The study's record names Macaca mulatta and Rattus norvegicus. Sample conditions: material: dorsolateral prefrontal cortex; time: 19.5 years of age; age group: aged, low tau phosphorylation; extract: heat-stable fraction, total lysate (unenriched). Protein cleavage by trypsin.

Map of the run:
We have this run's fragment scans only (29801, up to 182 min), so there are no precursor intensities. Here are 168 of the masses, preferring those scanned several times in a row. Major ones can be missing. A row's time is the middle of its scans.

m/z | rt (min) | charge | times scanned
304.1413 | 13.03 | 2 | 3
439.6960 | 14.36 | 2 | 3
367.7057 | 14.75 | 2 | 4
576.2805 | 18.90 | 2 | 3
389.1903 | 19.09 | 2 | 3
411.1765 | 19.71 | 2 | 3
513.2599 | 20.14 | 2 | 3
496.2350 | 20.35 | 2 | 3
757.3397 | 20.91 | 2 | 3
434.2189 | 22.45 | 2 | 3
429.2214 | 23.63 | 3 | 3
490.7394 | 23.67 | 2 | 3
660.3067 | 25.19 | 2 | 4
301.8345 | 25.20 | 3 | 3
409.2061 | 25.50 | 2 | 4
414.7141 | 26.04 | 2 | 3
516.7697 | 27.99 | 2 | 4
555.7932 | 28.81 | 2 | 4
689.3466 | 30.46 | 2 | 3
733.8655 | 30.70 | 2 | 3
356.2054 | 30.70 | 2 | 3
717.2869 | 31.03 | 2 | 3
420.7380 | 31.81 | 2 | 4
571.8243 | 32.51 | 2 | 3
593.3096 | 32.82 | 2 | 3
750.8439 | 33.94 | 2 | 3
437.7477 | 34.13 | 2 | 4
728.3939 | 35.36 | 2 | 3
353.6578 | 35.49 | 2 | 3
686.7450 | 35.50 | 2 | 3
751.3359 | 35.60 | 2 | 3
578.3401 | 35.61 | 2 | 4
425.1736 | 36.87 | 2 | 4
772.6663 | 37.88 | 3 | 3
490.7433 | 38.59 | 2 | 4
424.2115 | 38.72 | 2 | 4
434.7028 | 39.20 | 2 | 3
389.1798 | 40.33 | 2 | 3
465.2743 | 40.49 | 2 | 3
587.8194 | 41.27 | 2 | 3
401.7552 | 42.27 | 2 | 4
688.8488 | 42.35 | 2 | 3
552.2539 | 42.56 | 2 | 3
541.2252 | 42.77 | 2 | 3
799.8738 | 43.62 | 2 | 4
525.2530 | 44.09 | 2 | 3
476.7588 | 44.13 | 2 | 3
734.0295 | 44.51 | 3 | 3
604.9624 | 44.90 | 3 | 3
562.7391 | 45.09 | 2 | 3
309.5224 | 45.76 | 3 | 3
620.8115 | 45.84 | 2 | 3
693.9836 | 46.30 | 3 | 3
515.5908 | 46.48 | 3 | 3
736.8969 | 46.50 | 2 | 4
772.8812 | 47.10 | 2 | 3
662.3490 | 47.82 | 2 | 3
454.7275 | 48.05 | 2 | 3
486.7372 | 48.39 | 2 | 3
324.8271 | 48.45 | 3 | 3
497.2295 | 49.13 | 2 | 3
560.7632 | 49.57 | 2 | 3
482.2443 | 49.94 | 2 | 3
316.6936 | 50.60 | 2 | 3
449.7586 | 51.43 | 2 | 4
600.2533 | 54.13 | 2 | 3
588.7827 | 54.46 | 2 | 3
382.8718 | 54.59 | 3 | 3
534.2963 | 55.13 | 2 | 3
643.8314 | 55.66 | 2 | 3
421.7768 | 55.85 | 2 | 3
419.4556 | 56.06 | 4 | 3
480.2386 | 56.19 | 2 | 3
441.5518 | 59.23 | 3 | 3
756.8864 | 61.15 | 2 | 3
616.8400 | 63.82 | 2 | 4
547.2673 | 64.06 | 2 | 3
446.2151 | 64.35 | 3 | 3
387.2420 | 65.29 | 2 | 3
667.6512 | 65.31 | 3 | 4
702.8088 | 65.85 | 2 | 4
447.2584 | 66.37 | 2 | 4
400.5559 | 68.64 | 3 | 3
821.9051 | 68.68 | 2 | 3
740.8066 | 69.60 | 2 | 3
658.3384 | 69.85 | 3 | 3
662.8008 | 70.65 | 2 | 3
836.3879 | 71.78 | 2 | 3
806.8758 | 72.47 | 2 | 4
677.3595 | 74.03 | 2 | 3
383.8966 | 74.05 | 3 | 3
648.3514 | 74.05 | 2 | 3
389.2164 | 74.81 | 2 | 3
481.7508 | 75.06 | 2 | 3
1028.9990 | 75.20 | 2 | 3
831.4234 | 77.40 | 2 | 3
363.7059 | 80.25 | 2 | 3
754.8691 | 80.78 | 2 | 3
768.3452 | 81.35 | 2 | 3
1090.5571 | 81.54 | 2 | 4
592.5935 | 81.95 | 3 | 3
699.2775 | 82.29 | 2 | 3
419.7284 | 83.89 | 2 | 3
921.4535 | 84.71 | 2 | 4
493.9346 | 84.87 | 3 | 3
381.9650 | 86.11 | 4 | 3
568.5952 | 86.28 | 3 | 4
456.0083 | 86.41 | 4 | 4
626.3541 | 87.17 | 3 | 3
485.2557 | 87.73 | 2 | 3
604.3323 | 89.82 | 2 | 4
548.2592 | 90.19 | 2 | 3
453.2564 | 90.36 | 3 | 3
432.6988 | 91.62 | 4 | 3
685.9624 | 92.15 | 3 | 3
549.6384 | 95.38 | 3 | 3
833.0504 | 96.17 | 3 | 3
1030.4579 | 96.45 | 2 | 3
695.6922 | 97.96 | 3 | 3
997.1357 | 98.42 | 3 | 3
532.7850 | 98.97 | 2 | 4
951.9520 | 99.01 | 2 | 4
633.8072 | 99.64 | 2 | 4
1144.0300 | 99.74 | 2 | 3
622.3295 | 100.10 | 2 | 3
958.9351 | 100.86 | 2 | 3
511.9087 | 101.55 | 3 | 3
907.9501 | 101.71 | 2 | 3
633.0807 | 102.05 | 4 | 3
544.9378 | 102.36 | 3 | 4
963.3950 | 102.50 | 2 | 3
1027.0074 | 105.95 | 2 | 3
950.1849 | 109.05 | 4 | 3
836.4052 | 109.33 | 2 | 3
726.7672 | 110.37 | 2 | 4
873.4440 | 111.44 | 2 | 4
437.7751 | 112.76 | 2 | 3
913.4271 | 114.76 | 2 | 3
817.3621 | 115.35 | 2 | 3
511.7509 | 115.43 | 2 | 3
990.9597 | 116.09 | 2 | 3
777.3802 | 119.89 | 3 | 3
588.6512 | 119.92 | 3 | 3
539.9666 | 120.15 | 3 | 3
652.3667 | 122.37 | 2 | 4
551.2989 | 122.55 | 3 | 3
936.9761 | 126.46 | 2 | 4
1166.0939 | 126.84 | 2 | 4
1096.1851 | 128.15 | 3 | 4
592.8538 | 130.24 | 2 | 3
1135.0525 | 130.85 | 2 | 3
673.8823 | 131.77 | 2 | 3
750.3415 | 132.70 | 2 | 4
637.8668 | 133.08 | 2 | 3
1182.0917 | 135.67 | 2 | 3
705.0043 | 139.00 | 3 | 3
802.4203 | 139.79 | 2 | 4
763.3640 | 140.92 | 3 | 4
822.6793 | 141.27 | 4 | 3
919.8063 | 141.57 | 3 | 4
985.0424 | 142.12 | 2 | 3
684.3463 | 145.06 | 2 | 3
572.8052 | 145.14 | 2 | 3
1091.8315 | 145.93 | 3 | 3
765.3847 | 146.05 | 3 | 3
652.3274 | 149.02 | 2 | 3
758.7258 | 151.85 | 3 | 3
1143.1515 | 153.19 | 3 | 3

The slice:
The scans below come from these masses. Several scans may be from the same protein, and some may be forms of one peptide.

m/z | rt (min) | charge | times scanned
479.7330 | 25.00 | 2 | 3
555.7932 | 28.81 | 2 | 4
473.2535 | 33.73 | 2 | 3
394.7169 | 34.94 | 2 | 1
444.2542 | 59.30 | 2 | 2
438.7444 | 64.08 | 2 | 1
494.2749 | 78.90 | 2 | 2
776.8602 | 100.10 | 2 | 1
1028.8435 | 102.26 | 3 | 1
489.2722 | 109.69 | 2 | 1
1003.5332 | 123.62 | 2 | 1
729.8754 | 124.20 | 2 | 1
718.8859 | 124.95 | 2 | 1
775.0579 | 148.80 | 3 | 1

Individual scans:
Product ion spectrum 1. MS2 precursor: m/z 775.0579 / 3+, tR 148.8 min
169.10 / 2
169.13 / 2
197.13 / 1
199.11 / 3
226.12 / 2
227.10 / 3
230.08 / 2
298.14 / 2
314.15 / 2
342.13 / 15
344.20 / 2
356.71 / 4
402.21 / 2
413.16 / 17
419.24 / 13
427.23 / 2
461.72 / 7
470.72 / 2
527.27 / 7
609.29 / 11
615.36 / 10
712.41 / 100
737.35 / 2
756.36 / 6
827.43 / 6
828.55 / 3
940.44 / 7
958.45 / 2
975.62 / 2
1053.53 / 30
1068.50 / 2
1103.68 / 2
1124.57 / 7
Explained peaks: 169.10 -> internal AP, 169.13 -> internal PV-28, 197.13 -> internal PV, 199.11 -> internal PE-28, 226.12 -> b3, 227.10 -> internal PE, 298.14 -> internal PAE, 342.13 -> internal EDP, 344.20 -> internal PVF, 356.71 -> y6^2, 402.21 -> y3-17, 413.16 -> internal PAED, 419.24 -> y3, 527.27 -> y9^2, 609.29 -> internal PAEDPV, 615.36 -> y5, 712.41 -> y6, 737.35 -> b8, 827.43 -> y7, 1053.53 -> y9, 1068.50 -> b11-18, 1124.57 -> y10
Best match: GAPAEDPVFTTLAPEDPPVPFR [high]
Protein: CS025 protein (C19orf25, H9FQC3)

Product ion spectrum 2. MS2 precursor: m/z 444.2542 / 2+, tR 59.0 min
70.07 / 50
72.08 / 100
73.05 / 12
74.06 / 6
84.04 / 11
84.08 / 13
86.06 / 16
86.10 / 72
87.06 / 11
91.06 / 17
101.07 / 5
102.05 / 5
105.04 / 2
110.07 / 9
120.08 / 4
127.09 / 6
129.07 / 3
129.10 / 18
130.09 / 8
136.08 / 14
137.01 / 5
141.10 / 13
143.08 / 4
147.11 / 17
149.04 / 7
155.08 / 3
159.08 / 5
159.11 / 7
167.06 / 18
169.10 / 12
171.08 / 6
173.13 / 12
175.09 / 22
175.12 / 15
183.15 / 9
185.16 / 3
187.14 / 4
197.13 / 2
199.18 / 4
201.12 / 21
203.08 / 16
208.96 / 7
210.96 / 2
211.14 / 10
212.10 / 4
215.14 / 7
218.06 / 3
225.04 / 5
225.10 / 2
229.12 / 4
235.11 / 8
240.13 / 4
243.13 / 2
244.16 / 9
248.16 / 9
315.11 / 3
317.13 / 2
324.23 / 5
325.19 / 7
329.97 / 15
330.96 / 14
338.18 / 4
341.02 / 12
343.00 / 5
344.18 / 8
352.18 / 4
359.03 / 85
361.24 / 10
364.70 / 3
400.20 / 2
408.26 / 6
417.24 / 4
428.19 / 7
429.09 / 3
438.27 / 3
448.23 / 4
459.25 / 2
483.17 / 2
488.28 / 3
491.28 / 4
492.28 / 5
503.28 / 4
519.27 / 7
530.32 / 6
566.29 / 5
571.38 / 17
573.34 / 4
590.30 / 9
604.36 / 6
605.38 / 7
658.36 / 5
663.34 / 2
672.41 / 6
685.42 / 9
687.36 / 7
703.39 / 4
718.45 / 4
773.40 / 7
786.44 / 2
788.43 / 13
Explained peaks: 70.07 -> imm(P), 72.08 -> imm(V), 74.06 -> imm(T), 84.08 -> imm(K-17), 86.10 -> imm(L/I), 87.06 -> imm(N), 129.10 -> y1-18, 130.09 -> y1-17, 147.11 -> y1, 175.09 -> a2, 203.08 -> b2, 248.16 -> y2, 315.11 -> internal CNP, 317.13 -> b3, 324.23 -> internal PII, 325.19 -> internal NPI, 361.24 -> y3, 428.19 -> internal CNPI, 438.27 -> internal NPII, 571.38 -> y5, 685.42 -> y6, 788.43 -> y7
Best match: VCNPIITK [moderate]
Protein: Heat shock cognate 71 kDa protein (Hspa8, P63018, Rattus norvegicus), if the peptide is right

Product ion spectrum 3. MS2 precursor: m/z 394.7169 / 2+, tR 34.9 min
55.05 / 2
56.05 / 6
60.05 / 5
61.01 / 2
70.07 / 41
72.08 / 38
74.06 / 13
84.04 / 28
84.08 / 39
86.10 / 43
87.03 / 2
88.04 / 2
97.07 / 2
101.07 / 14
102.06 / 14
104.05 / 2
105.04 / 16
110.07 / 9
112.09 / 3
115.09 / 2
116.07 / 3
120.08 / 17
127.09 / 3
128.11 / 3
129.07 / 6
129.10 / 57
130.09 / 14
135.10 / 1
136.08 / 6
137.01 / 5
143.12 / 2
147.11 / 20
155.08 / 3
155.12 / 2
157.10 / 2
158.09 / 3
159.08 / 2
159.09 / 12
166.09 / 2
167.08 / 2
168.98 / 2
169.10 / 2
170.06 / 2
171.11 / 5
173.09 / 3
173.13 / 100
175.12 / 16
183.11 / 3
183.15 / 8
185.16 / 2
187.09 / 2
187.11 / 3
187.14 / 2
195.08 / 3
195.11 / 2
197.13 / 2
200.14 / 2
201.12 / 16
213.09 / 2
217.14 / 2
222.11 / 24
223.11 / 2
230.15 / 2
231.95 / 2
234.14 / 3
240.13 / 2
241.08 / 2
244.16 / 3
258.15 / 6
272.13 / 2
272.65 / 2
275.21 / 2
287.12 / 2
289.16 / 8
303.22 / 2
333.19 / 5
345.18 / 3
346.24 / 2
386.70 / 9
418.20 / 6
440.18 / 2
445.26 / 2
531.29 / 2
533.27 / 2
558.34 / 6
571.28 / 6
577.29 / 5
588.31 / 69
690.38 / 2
Explained peaks: 72.08 -> imm(V), 74.06 -> a1, 84.04 -> imm(E-18), 86.10 -> imm(L/I), 102.06 -> imm(E), 112.09 -> imm(R-17), 129.10 -> internal VG-28, 143.12 -> internal GL-28, 157.10 -> internal VG, 158.09 -> y1-17, 171.11 -> internal GL, 173.13 -> a2, 175.12 -> y1, 183.11 -> b2-18, 201.12 -> b2, 230.15 -> a3, 240.13 -> b3-18, 258.15 -> b3, 272.13 -> y2-17, 289.16 -> y2, 418.20 -> y3, 531.29 -> y4, 571.28 -> y5-17, 588.31 -> y5
Best match: TVGLENR [very high]
Protein: Adenomatous polyposis coli protein (EGK_16751, G7MVJ3)

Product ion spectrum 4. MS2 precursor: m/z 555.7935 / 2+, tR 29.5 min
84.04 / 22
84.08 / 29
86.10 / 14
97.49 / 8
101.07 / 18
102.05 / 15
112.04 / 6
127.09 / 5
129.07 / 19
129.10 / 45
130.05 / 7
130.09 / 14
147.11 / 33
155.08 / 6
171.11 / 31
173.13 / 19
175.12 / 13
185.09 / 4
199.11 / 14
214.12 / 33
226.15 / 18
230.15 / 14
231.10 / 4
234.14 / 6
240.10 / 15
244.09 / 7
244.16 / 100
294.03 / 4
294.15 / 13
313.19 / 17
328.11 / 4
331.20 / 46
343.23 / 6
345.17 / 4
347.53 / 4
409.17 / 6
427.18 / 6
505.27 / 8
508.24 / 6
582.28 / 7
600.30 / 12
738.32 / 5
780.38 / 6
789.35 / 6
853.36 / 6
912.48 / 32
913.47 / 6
Explained peaks: 84.08 -> imm(K-17), 129.10 -> y1-18, 130.09 -> y1-17, 147.11 -> y1, 171.11 -> a2, 199.11 -> b2, 234.14 -> y2, 313.19 -> y3-18, 331.20 -> y3, 505.27 -> y10^2, 582.28 -> y6-18, 600.30 -> y6, 912.48 -> y9
Best match: TPPKSPGDPSK [very high]
Protein: Tubulin polymerization-promoting protein (TPPP, F6YD17)

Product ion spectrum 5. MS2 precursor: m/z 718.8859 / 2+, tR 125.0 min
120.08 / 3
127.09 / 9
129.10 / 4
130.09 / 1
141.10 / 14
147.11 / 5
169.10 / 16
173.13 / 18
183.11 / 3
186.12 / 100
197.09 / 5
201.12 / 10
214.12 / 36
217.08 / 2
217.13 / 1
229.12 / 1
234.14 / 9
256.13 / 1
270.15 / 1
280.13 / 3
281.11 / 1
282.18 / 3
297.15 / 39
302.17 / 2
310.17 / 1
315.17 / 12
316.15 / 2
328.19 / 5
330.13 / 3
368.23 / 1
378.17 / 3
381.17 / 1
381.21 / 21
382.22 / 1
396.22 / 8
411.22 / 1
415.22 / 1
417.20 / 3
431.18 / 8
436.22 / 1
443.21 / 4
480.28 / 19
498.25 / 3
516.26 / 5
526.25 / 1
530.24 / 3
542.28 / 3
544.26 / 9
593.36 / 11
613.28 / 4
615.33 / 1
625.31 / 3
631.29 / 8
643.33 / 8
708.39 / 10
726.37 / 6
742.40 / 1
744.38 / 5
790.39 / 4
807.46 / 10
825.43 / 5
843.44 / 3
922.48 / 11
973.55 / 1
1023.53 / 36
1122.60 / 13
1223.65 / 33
Explained peaks: 120.08 -> imm(F), 129.10 -> y1-18, 130.09 -> y1-17, 147.11 -> y1, 173.13 -> internal VT-28, 183.11 -> internal VT-18, 186.12 -> a2, 197.09 -> b2-17, 201.12 -> internal VT, 214.12 -> b2, 217.08 -> internal TD, 229.12 -> internal DI, 234.14 -> y2, 297.15 -> b3-18, 302.17 -> internal TVT, 315.17 -> b3, 316.15 -> internal VTD, 328.19 -> internal VDI, 330.13 -> internal DVD, 381.21 -> y3, 396.22 -> b4-18, 415.22 -> internal VTDV, 417.20 -> internal TVTD, 431.18 -> internal TDVD, 443.21 -> internal DVDI, 480.28 -> y4, 498.25 -> b5-17, 593.36 -> y5, 613.28 -> b6-17, 708.39 -> y6, 807.46 -> y7, 922.48 -> y8, 1023.53 -> y9, 1122.60 -> y10, 1223.65 -> y11
Best match: NVTVTDVDIVFSK [very high]
Protein: Tubulin polymerization-promoting protein (TPPP, F6YD17)

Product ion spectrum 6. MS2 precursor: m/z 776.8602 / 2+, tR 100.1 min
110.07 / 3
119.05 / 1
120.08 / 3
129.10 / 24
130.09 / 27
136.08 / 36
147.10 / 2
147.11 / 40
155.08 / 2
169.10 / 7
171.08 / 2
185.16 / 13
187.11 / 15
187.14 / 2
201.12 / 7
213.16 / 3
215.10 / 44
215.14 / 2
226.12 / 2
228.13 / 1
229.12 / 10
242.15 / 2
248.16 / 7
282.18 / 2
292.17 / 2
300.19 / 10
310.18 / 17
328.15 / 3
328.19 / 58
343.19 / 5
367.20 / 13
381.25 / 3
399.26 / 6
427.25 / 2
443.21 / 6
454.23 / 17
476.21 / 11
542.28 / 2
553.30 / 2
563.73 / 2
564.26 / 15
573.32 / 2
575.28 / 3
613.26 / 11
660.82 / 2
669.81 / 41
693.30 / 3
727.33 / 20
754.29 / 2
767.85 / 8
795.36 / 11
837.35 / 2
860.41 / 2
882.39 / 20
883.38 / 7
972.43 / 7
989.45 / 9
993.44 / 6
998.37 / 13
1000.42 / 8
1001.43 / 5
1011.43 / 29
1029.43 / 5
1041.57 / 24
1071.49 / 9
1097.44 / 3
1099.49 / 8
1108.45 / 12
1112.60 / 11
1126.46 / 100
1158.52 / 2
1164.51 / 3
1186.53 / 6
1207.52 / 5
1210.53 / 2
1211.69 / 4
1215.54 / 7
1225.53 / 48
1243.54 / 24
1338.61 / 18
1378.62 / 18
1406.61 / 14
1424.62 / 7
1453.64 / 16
Explained peaks: 129.10 -> y1-18, 130.09 -> y1-17, 136.08 -> imm(Y), 147.11 -> y1, 185.16 -> internal LV-28, 187.11 -> a2, 201.12 -> internal DL-28, 213.16 -> internal LV, 215.10 -> b2, 229.12 -> internal DL, 292.17 -> y2-18, 300.19 -> a3, 310.18 -> y2, 328.19 -> b3, 367.20 -> y3, 399.26 -> a4, 427.25 -> b4, 454.23 -> y4, 553.30 -> y5, 564.26 -> b5, 613.26 -> y11^2, 669.81 -> y12^2, 693.30 -> b6, 727.33 -> y13^2, 767.85 -> prec-18^2, 837.35 -> b8, 860.41 -> y8, 972.43 -> y9-17, 989.45 -> y9, 1000.42 -> b9, 1071.49 -> a10, 1099.49 -> b10, 1108.45 -> y10-18, 1126.46 -> y10, 1186.53 -> b11, 1207.52 -> y11-18, 1215.54 -> a12, 1225.53 -> y11, 1243.54 -> b12, 1338.61 -> y12, 1406.61 -> b13, 1453.64 -> y13
Best match: VDLVDESGYVSGYK with a sodium ion in place of a proton (+21.982 Da); the site is not settled [high]
Protein: Tubulin polymerization-promoting protein (TPPP, F6YD17)

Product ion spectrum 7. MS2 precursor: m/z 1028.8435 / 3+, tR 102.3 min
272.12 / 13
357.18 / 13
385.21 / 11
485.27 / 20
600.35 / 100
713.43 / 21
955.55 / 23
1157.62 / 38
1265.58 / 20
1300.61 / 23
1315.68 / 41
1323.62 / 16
Explained peaks: 272.12 -> b3, 385.21 -> b4, 600.35 -> y5, 713.43 -> y6, 955.55 -> y8, 1157.62 -> y10, 1315.68 -> y12
Best match: SPSLSGASAKPAPQSSEN[+0.9840]AGTSDLELPISQR as its M+1 isotope [very low] / SPSLSGASAKPAPQ[+0.9840]SSENAGTSDLELPISQR as its M+1 isotope [very low] / SPSLSGASAKPAPQSSENAGTSDLELPISQR as its M+2 isotope [very low]
The 1 Da shift has two readings: isotope or deamidation.
Protein: Rho GTPase-activating protein 21 (ARHGAP21, A0A1D5RL14), if the peptide is right

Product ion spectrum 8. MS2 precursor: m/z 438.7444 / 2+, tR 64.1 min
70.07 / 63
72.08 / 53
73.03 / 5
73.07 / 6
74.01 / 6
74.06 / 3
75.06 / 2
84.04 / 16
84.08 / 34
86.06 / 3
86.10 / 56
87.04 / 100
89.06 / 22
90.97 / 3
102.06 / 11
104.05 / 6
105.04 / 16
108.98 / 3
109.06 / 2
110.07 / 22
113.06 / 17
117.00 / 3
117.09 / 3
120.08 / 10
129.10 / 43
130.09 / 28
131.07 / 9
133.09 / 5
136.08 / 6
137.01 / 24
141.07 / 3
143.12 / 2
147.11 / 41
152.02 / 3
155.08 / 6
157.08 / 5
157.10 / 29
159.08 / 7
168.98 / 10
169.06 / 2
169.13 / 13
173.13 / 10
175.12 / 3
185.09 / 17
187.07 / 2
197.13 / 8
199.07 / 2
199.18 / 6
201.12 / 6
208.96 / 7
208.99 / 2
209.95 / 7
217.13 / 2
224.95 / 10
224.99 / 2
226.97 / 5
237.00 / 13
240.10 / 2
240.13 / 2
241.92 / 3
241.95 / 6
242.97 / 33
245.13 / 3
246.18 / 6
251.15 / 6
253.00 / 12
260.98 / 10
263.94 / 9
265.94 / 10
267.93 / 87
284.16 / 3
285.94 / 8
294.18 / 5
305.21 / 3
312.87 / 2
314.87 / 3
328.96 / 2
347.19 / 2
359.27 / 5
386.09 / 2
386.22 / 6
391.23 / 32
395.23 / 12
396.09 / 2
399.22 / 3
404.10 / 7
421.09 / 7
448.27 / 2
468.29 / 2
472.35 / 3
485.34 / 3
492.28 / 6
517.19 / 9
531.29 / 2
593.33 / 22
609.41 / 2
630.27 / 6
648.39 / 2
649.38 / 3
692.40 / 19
Explained peaks: 70.07 -> imm(P), 72.08 -> imm(V), 74.06 -> imm(T), 84.08 -> imm(K-17), 120.08 -> imm(F), 129.10 -> y1-18, 130.09 -> y1-17, 147.11 -> y1, 157.10 -> a2, 185.09 -> b2, 284.16 -> b3, 294.18 -> y2, 386.22 -> y7-18^2, 391.23 -> y3, 395.23 -> y7^2, 399.22 -> internal PVTT, 492.28 -> y4, 593.33 -> y5, 692.40 -> y6
Best match: SPVTTPFK [very high]
Protein: LIM zinc-binding domain-containing protein (EGK_15676, G7MST5)

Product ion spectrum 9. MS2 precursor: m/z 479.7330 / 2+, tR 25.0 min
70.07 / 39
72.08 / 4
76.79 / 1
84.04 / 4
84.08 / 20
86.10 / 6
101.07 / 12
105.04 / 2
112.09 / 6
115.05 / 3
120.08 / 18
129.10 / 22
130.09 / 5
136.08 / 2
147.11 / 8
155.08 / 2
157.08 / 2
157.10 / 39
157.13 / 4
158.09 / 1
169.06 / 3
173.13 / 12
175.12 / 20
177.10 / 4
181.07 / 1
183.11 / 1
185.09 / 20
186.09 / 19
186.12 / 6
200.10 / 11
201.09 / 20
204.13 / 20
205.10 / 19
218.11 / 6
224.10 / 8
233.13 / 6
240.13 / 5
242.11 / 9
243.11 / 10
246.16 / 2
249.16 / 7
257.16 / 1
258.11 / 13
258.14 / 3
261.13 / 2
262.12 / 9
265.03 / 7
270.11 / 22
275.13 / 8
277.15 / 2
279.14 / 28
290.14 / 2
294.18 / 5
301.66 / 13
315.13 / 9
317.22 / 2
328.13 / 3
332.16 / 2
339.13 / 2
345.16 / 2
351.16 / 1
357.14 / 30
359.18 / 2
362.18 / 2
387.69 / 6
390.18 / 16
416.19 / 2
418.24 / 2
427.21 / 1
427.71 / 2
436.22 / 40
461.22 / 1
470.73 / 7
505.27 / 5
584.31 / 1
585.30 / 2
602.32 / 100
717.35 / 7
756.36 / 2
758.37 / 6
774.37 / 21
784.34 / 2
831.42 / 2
Explained peaks: 70.07 -> imm(P), 84.08 -> imm(K-17), 112.09 -> imm(R-17), 155.08 -> internal PG, 157.10 -> a2, 158.09 -> y1-17, 175.12 -> y1, 185.09 -> b2, 224.10 -> b3-18, 242.11 -> b3, 270.11 -> internal PGD, 290.14 -> y2, 301.66 -> y5^2, 339.13 -> b4-18, 357.14 -> b4, 359.18 -> y6^2, 387.69 -> y7^2, 418.24 -> y3, 427.21 -> y8-18^2, 436.22 -> y8^2, 470.73 -> prec-18^2, 505.27 -> y4, 584.31 -> y5-18, 585.30 -> y5-17, 602.32 -> y5, 717.35 -> y6, 756.36 -> y7-18, 774.37 -> y7, 784.34 -> b8
Best match: SPGDPSKDR [very high]
Protein: Tubulin polymerization-promoting protein (TPPP, F6YD17)

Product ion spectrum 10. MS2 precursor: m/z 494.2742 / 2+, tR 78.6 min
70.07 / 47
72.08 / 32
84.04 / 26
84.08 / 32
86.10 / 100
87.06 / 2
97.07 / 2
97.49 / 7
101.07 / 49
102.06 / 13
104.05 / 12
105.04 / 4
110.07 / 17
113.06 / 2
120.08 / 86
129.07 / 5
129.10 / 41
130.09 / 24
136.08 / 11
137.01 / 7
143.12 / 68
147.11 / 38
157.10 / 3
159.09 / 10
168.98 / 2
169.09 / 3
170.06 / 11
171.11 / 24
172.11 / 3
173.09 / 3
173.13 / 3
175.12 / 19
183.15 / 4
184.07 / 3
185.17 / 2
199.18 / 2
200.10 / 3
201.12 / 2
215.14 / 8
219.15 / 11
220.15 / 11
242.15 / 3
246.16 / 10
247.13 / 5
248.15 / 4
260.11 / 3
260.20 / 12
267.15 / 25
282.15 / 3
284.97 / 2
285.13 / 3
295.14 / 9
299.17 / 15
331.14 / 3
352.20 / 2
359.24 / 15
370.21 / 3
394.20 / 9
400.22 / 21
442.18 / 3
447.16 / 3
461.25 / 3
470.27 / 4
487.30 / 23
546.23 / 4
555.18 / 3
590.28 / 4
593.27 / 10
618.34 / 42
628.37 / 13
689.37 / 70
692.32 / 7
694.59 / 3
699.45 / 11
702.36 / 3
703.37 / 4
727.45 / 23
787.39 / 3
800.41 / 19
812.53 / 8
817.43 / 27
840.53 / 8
Explained peaks: 84.04 -> imm(Q-17), 86.10 -> imm(L/I), 101.07 -> imm(Q), 104.05 -> imm(M), 143.12 -> a2, 171.11 -> b2, 175.12 -> y1, 246.16 -> y2, 299.17 -> b3, 331.14 -> internal QAM, 352.20 -> b4-18, 359.24 -> y3, 370.21 -> b4, 470.27 -> y4-17, 487.30 -> y4, 618.34 -> y5, 689.37 -> y6, 800.41 -> y7-17, 817.43 -> y7
Best match: GLQAMQLAR [very high]
Protein: Rhodanese domain-containing protein (EGK_01519, G7ME83)

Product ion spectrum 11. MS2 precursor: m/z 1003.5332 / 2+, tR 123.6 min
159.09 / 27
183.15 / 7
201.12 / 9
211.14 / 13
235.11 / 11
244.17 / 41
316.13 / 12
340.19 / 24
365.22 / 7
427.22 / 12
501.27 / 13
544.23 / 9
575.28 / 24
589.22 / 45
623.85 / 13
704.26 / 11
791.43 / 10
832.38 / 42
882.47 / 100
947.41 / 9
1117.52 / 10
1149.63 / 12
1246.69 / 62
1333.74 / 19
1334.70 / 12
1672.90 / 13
Explained peaks: 183.15 -> internal PL-28, 211.14 -> internal PL, 235.11 -> b2, 340.19 -> internal PLE, 365.22 -> internal PPAV, 427.22 -> internal PLES, 575.28 -> y5, 623.85 -> y12^2, 882.47 -> y8, 1149.63 -> y11, 1246.69 -> y12, 1672.90 -> y16
Best match: AYVPLESPPAVPPLPSESR [high]
Protein: Pleckstrin homology domain containing A6 (PLEKHA6, A0A5F7ZHU8)

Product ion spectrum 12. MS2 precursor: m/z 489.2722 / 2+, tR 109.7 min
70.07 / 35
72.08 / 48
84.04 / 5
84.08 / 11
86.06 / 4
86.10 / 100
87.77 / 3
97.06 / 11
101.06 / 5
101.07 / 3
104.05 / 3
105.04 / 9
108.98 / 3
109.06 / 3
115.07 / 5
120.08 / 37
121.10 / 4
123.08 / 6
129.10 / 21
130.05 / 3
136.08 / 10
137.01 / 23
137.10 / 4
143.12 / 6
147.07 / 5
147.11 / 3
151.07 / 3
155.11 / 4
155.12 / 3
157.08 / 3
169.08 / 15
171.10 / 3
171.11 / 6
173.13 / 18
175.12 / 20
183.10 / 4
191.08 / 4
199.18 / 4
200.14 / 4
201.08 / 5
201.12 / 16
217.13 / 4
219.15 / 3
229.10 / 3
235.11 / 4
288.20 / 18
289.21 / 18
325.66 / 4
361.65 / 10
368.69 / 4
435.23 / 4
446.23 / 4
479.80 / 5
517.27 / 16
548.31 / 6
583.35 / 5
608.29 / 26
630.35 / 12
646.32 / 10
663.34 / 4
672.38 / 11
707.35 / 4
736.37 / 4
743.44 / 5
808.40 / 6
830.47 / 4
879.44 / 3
Explained peaks: 84.04 -> imm(E-18), 86.10 -> imm(L/I), 120.08 -> imm(F), 175.12 -> y1, 235.11 -> b2, 446.23 -> y4, 517.27 -> y5, 630.35 -> y6, 743.44 -> y7, 830.47 -> y8
Best match: FSLLAAAER [very high]
Protein: Cdk5 and Abl enzyme substrate 1 (CABLES1, F7BXN6)

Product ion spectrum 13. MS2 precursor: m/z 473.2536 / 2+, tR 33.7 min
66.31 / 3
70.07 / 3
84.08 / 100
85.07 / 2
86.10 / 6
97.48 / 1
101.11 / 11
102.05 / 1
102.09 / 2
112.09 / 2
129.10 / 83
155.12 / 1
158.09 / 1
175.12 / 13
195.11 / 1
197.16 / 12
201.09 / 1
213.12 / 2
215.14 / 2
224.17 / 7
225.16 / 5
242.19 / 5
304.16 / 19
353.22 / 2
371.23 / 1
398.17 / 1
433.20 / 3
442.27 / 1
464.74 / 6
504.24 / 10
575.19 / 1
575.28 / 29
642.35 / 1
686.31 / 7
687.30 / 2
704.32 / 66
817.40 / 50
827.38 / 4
Explained peaks: 84.08 -> imm(K-17), 86.10 -> imm(L/I), 101.11 -> a1, 102.05 -> imm(E), 112.09 -> imm(R-17), 158.09 -> y1-17, 175.12 -> y1, 201.09 -> internal EA, 213.12 -> b4-17^2, 224.17 -> b2-18, 225.16 -> b2-17, 242.19 -> b2, 304.16 -> y2, 353.22 -> b3-18, 371.23 -> b3, 433.20 -> y3, 442.27 -> b4, 504.24 -> y4, 575.28 -> y5, 642.35 -> b6, 686.31 -> y6-18, 687.30 -> y6-17, 704.32 -> y6, 817.40 -> y7
Best match: KLEAAEER [very high]
Protein: Stathmin (EGK_00403, G7MHQ3) (or a close relative)

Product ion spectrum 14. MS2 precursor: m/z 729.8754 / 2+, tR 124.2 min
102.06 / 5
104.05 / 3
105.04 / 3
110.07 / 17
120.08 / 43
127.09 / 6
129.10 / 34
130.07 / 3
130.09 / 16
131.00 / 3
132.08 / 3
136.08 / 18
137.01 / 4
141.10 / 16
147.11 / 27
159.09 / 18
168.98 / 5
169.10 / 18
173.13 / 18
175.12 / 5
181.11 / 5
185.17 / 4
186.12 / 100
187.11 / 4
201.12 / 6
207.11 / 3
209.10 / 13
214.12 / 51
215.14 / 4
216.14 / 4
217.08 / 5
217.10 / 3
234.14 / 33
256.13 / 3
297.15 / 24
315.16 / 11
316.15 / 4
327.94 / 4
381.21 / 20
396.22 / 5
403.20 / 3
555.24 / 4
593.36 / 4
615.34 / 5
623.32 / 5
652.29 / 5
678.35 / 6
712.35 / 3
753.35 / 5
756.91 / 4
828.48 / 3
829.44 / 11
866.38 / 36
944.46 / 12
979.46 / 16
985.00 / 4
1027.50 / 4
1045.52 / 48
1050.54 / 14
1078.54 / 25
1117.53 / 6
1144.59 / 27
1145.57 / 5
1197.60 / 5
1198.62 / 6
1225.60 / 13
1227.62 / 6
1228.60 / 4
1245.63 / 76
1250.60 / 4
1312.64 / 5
Relative to scan 5, the neutral mass is about 21.98 Da heavier. Shared peaks include that scan's b2, b3, y1, y2, y3 and y5. Shifted by that mass: that scan's y7 to 829.44, y8 to 944.46, y9 to 1045.52, y10 to 1144.59, y11 to 1245.63.
Explained peaks: 120.08 -> imm(F), 129.10 -> y1-18, 130.09 -> y1-17, 147.11 -> y1, 173.13 -> internal VT-28, 186.12 -> a2, 201.12 -> internal VT, 214.12 -> b2, 216.14 -> y2-18, 217.08 -> internal TD, 234.14 -> y2, 297.15 -> b3-18, 315.16 -> b3, 316.15 -> internal VTD, 381.21 -> y3, 396.22 -> b4-18, 593.36 -> y5, 623.32 -> y11^2, 712.35 -> b7-17, 829.44 -> y7, 866.38 -> b8, 944.46 -> y8, 979.46 -> b9, 1027.50 -> y9-18, 1045.52 -> y9, 1050.54 -> a10, 1078.54 -> b10, 1144.59 -> y10, 1197.60 -> a11, 1225.60 -> b11, 1227.62 -> y11-18, 1228.60 -> y11-17, 1245.63 -> y11, 1312.64 -> b12
Best match: NVTVTDVDIVFSK plus a sodium ion in place of a proton (+21.982 Da), site not determined [high]
Protein: Tubulin polymerization-promoting protein (TPPP, F6YD17)

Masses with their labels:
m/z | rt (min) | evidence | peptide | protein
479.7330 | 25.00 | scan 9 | SPGDPSKDR | TPPP
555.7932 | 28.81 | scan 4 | TPPKSPGDPSK | TPPP
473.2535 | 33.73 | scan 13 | KLEAAEER | Stathmin (G7MHQ3) (or a close relative)
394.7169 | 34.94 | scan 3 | TVGLENR | Adenomatous polyposis coli protein (G7MVJ3)
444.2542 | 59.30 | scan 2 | VCNPIITK (uncertain) | Hspa8, if the peptide is right
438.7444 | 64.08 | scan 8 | SPVTTPFK | LIM zinc-binding domain-containing protein (G7MST5)
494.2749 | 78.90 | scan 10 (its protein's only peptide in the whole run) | GLQAMQLAR | Rhodanese domain-containing protein (G7ME83) (rests on one peptide)
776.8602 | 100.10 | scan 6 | VDLVDESGYVSGYK with a sodium ion in place of a proton (+21.982 Da); the site is not settled | TPPP
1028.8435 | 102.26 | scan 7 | SPSLSGASAKPAPQSSEN[+0.9840]AGTSDLELPISQR as its M+1 isotope (only a guess) | ARHGAP21, if the peptide is right
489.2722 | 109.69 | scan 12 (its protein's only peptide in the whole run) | FSLLAAAER | CABLES1 (rests on one peptide)
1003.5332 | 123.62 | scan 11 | AYVPLESPPAVPPLPSESR | PLEKHA6
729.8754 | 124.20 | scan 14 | NVTVTDVDIVFSK, carrying a sodium ion in place of a proton (+21.982 Da) at an undetermined site | TPPP
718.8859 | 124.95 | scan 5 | NVTVTDVDIVFSK | TPPP
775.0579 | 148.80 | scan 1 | GAPAEDPVFTTLAPEDPPVPFR | C19orf25

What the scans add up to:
- Scans 4, 5, 6, 9 and 14: 4 peptides of Tubulin polymerization-promoting protein (TPPP, F6YD17). These scans cover residues 14-26, 90-102 and 193-206 of its 219 residues.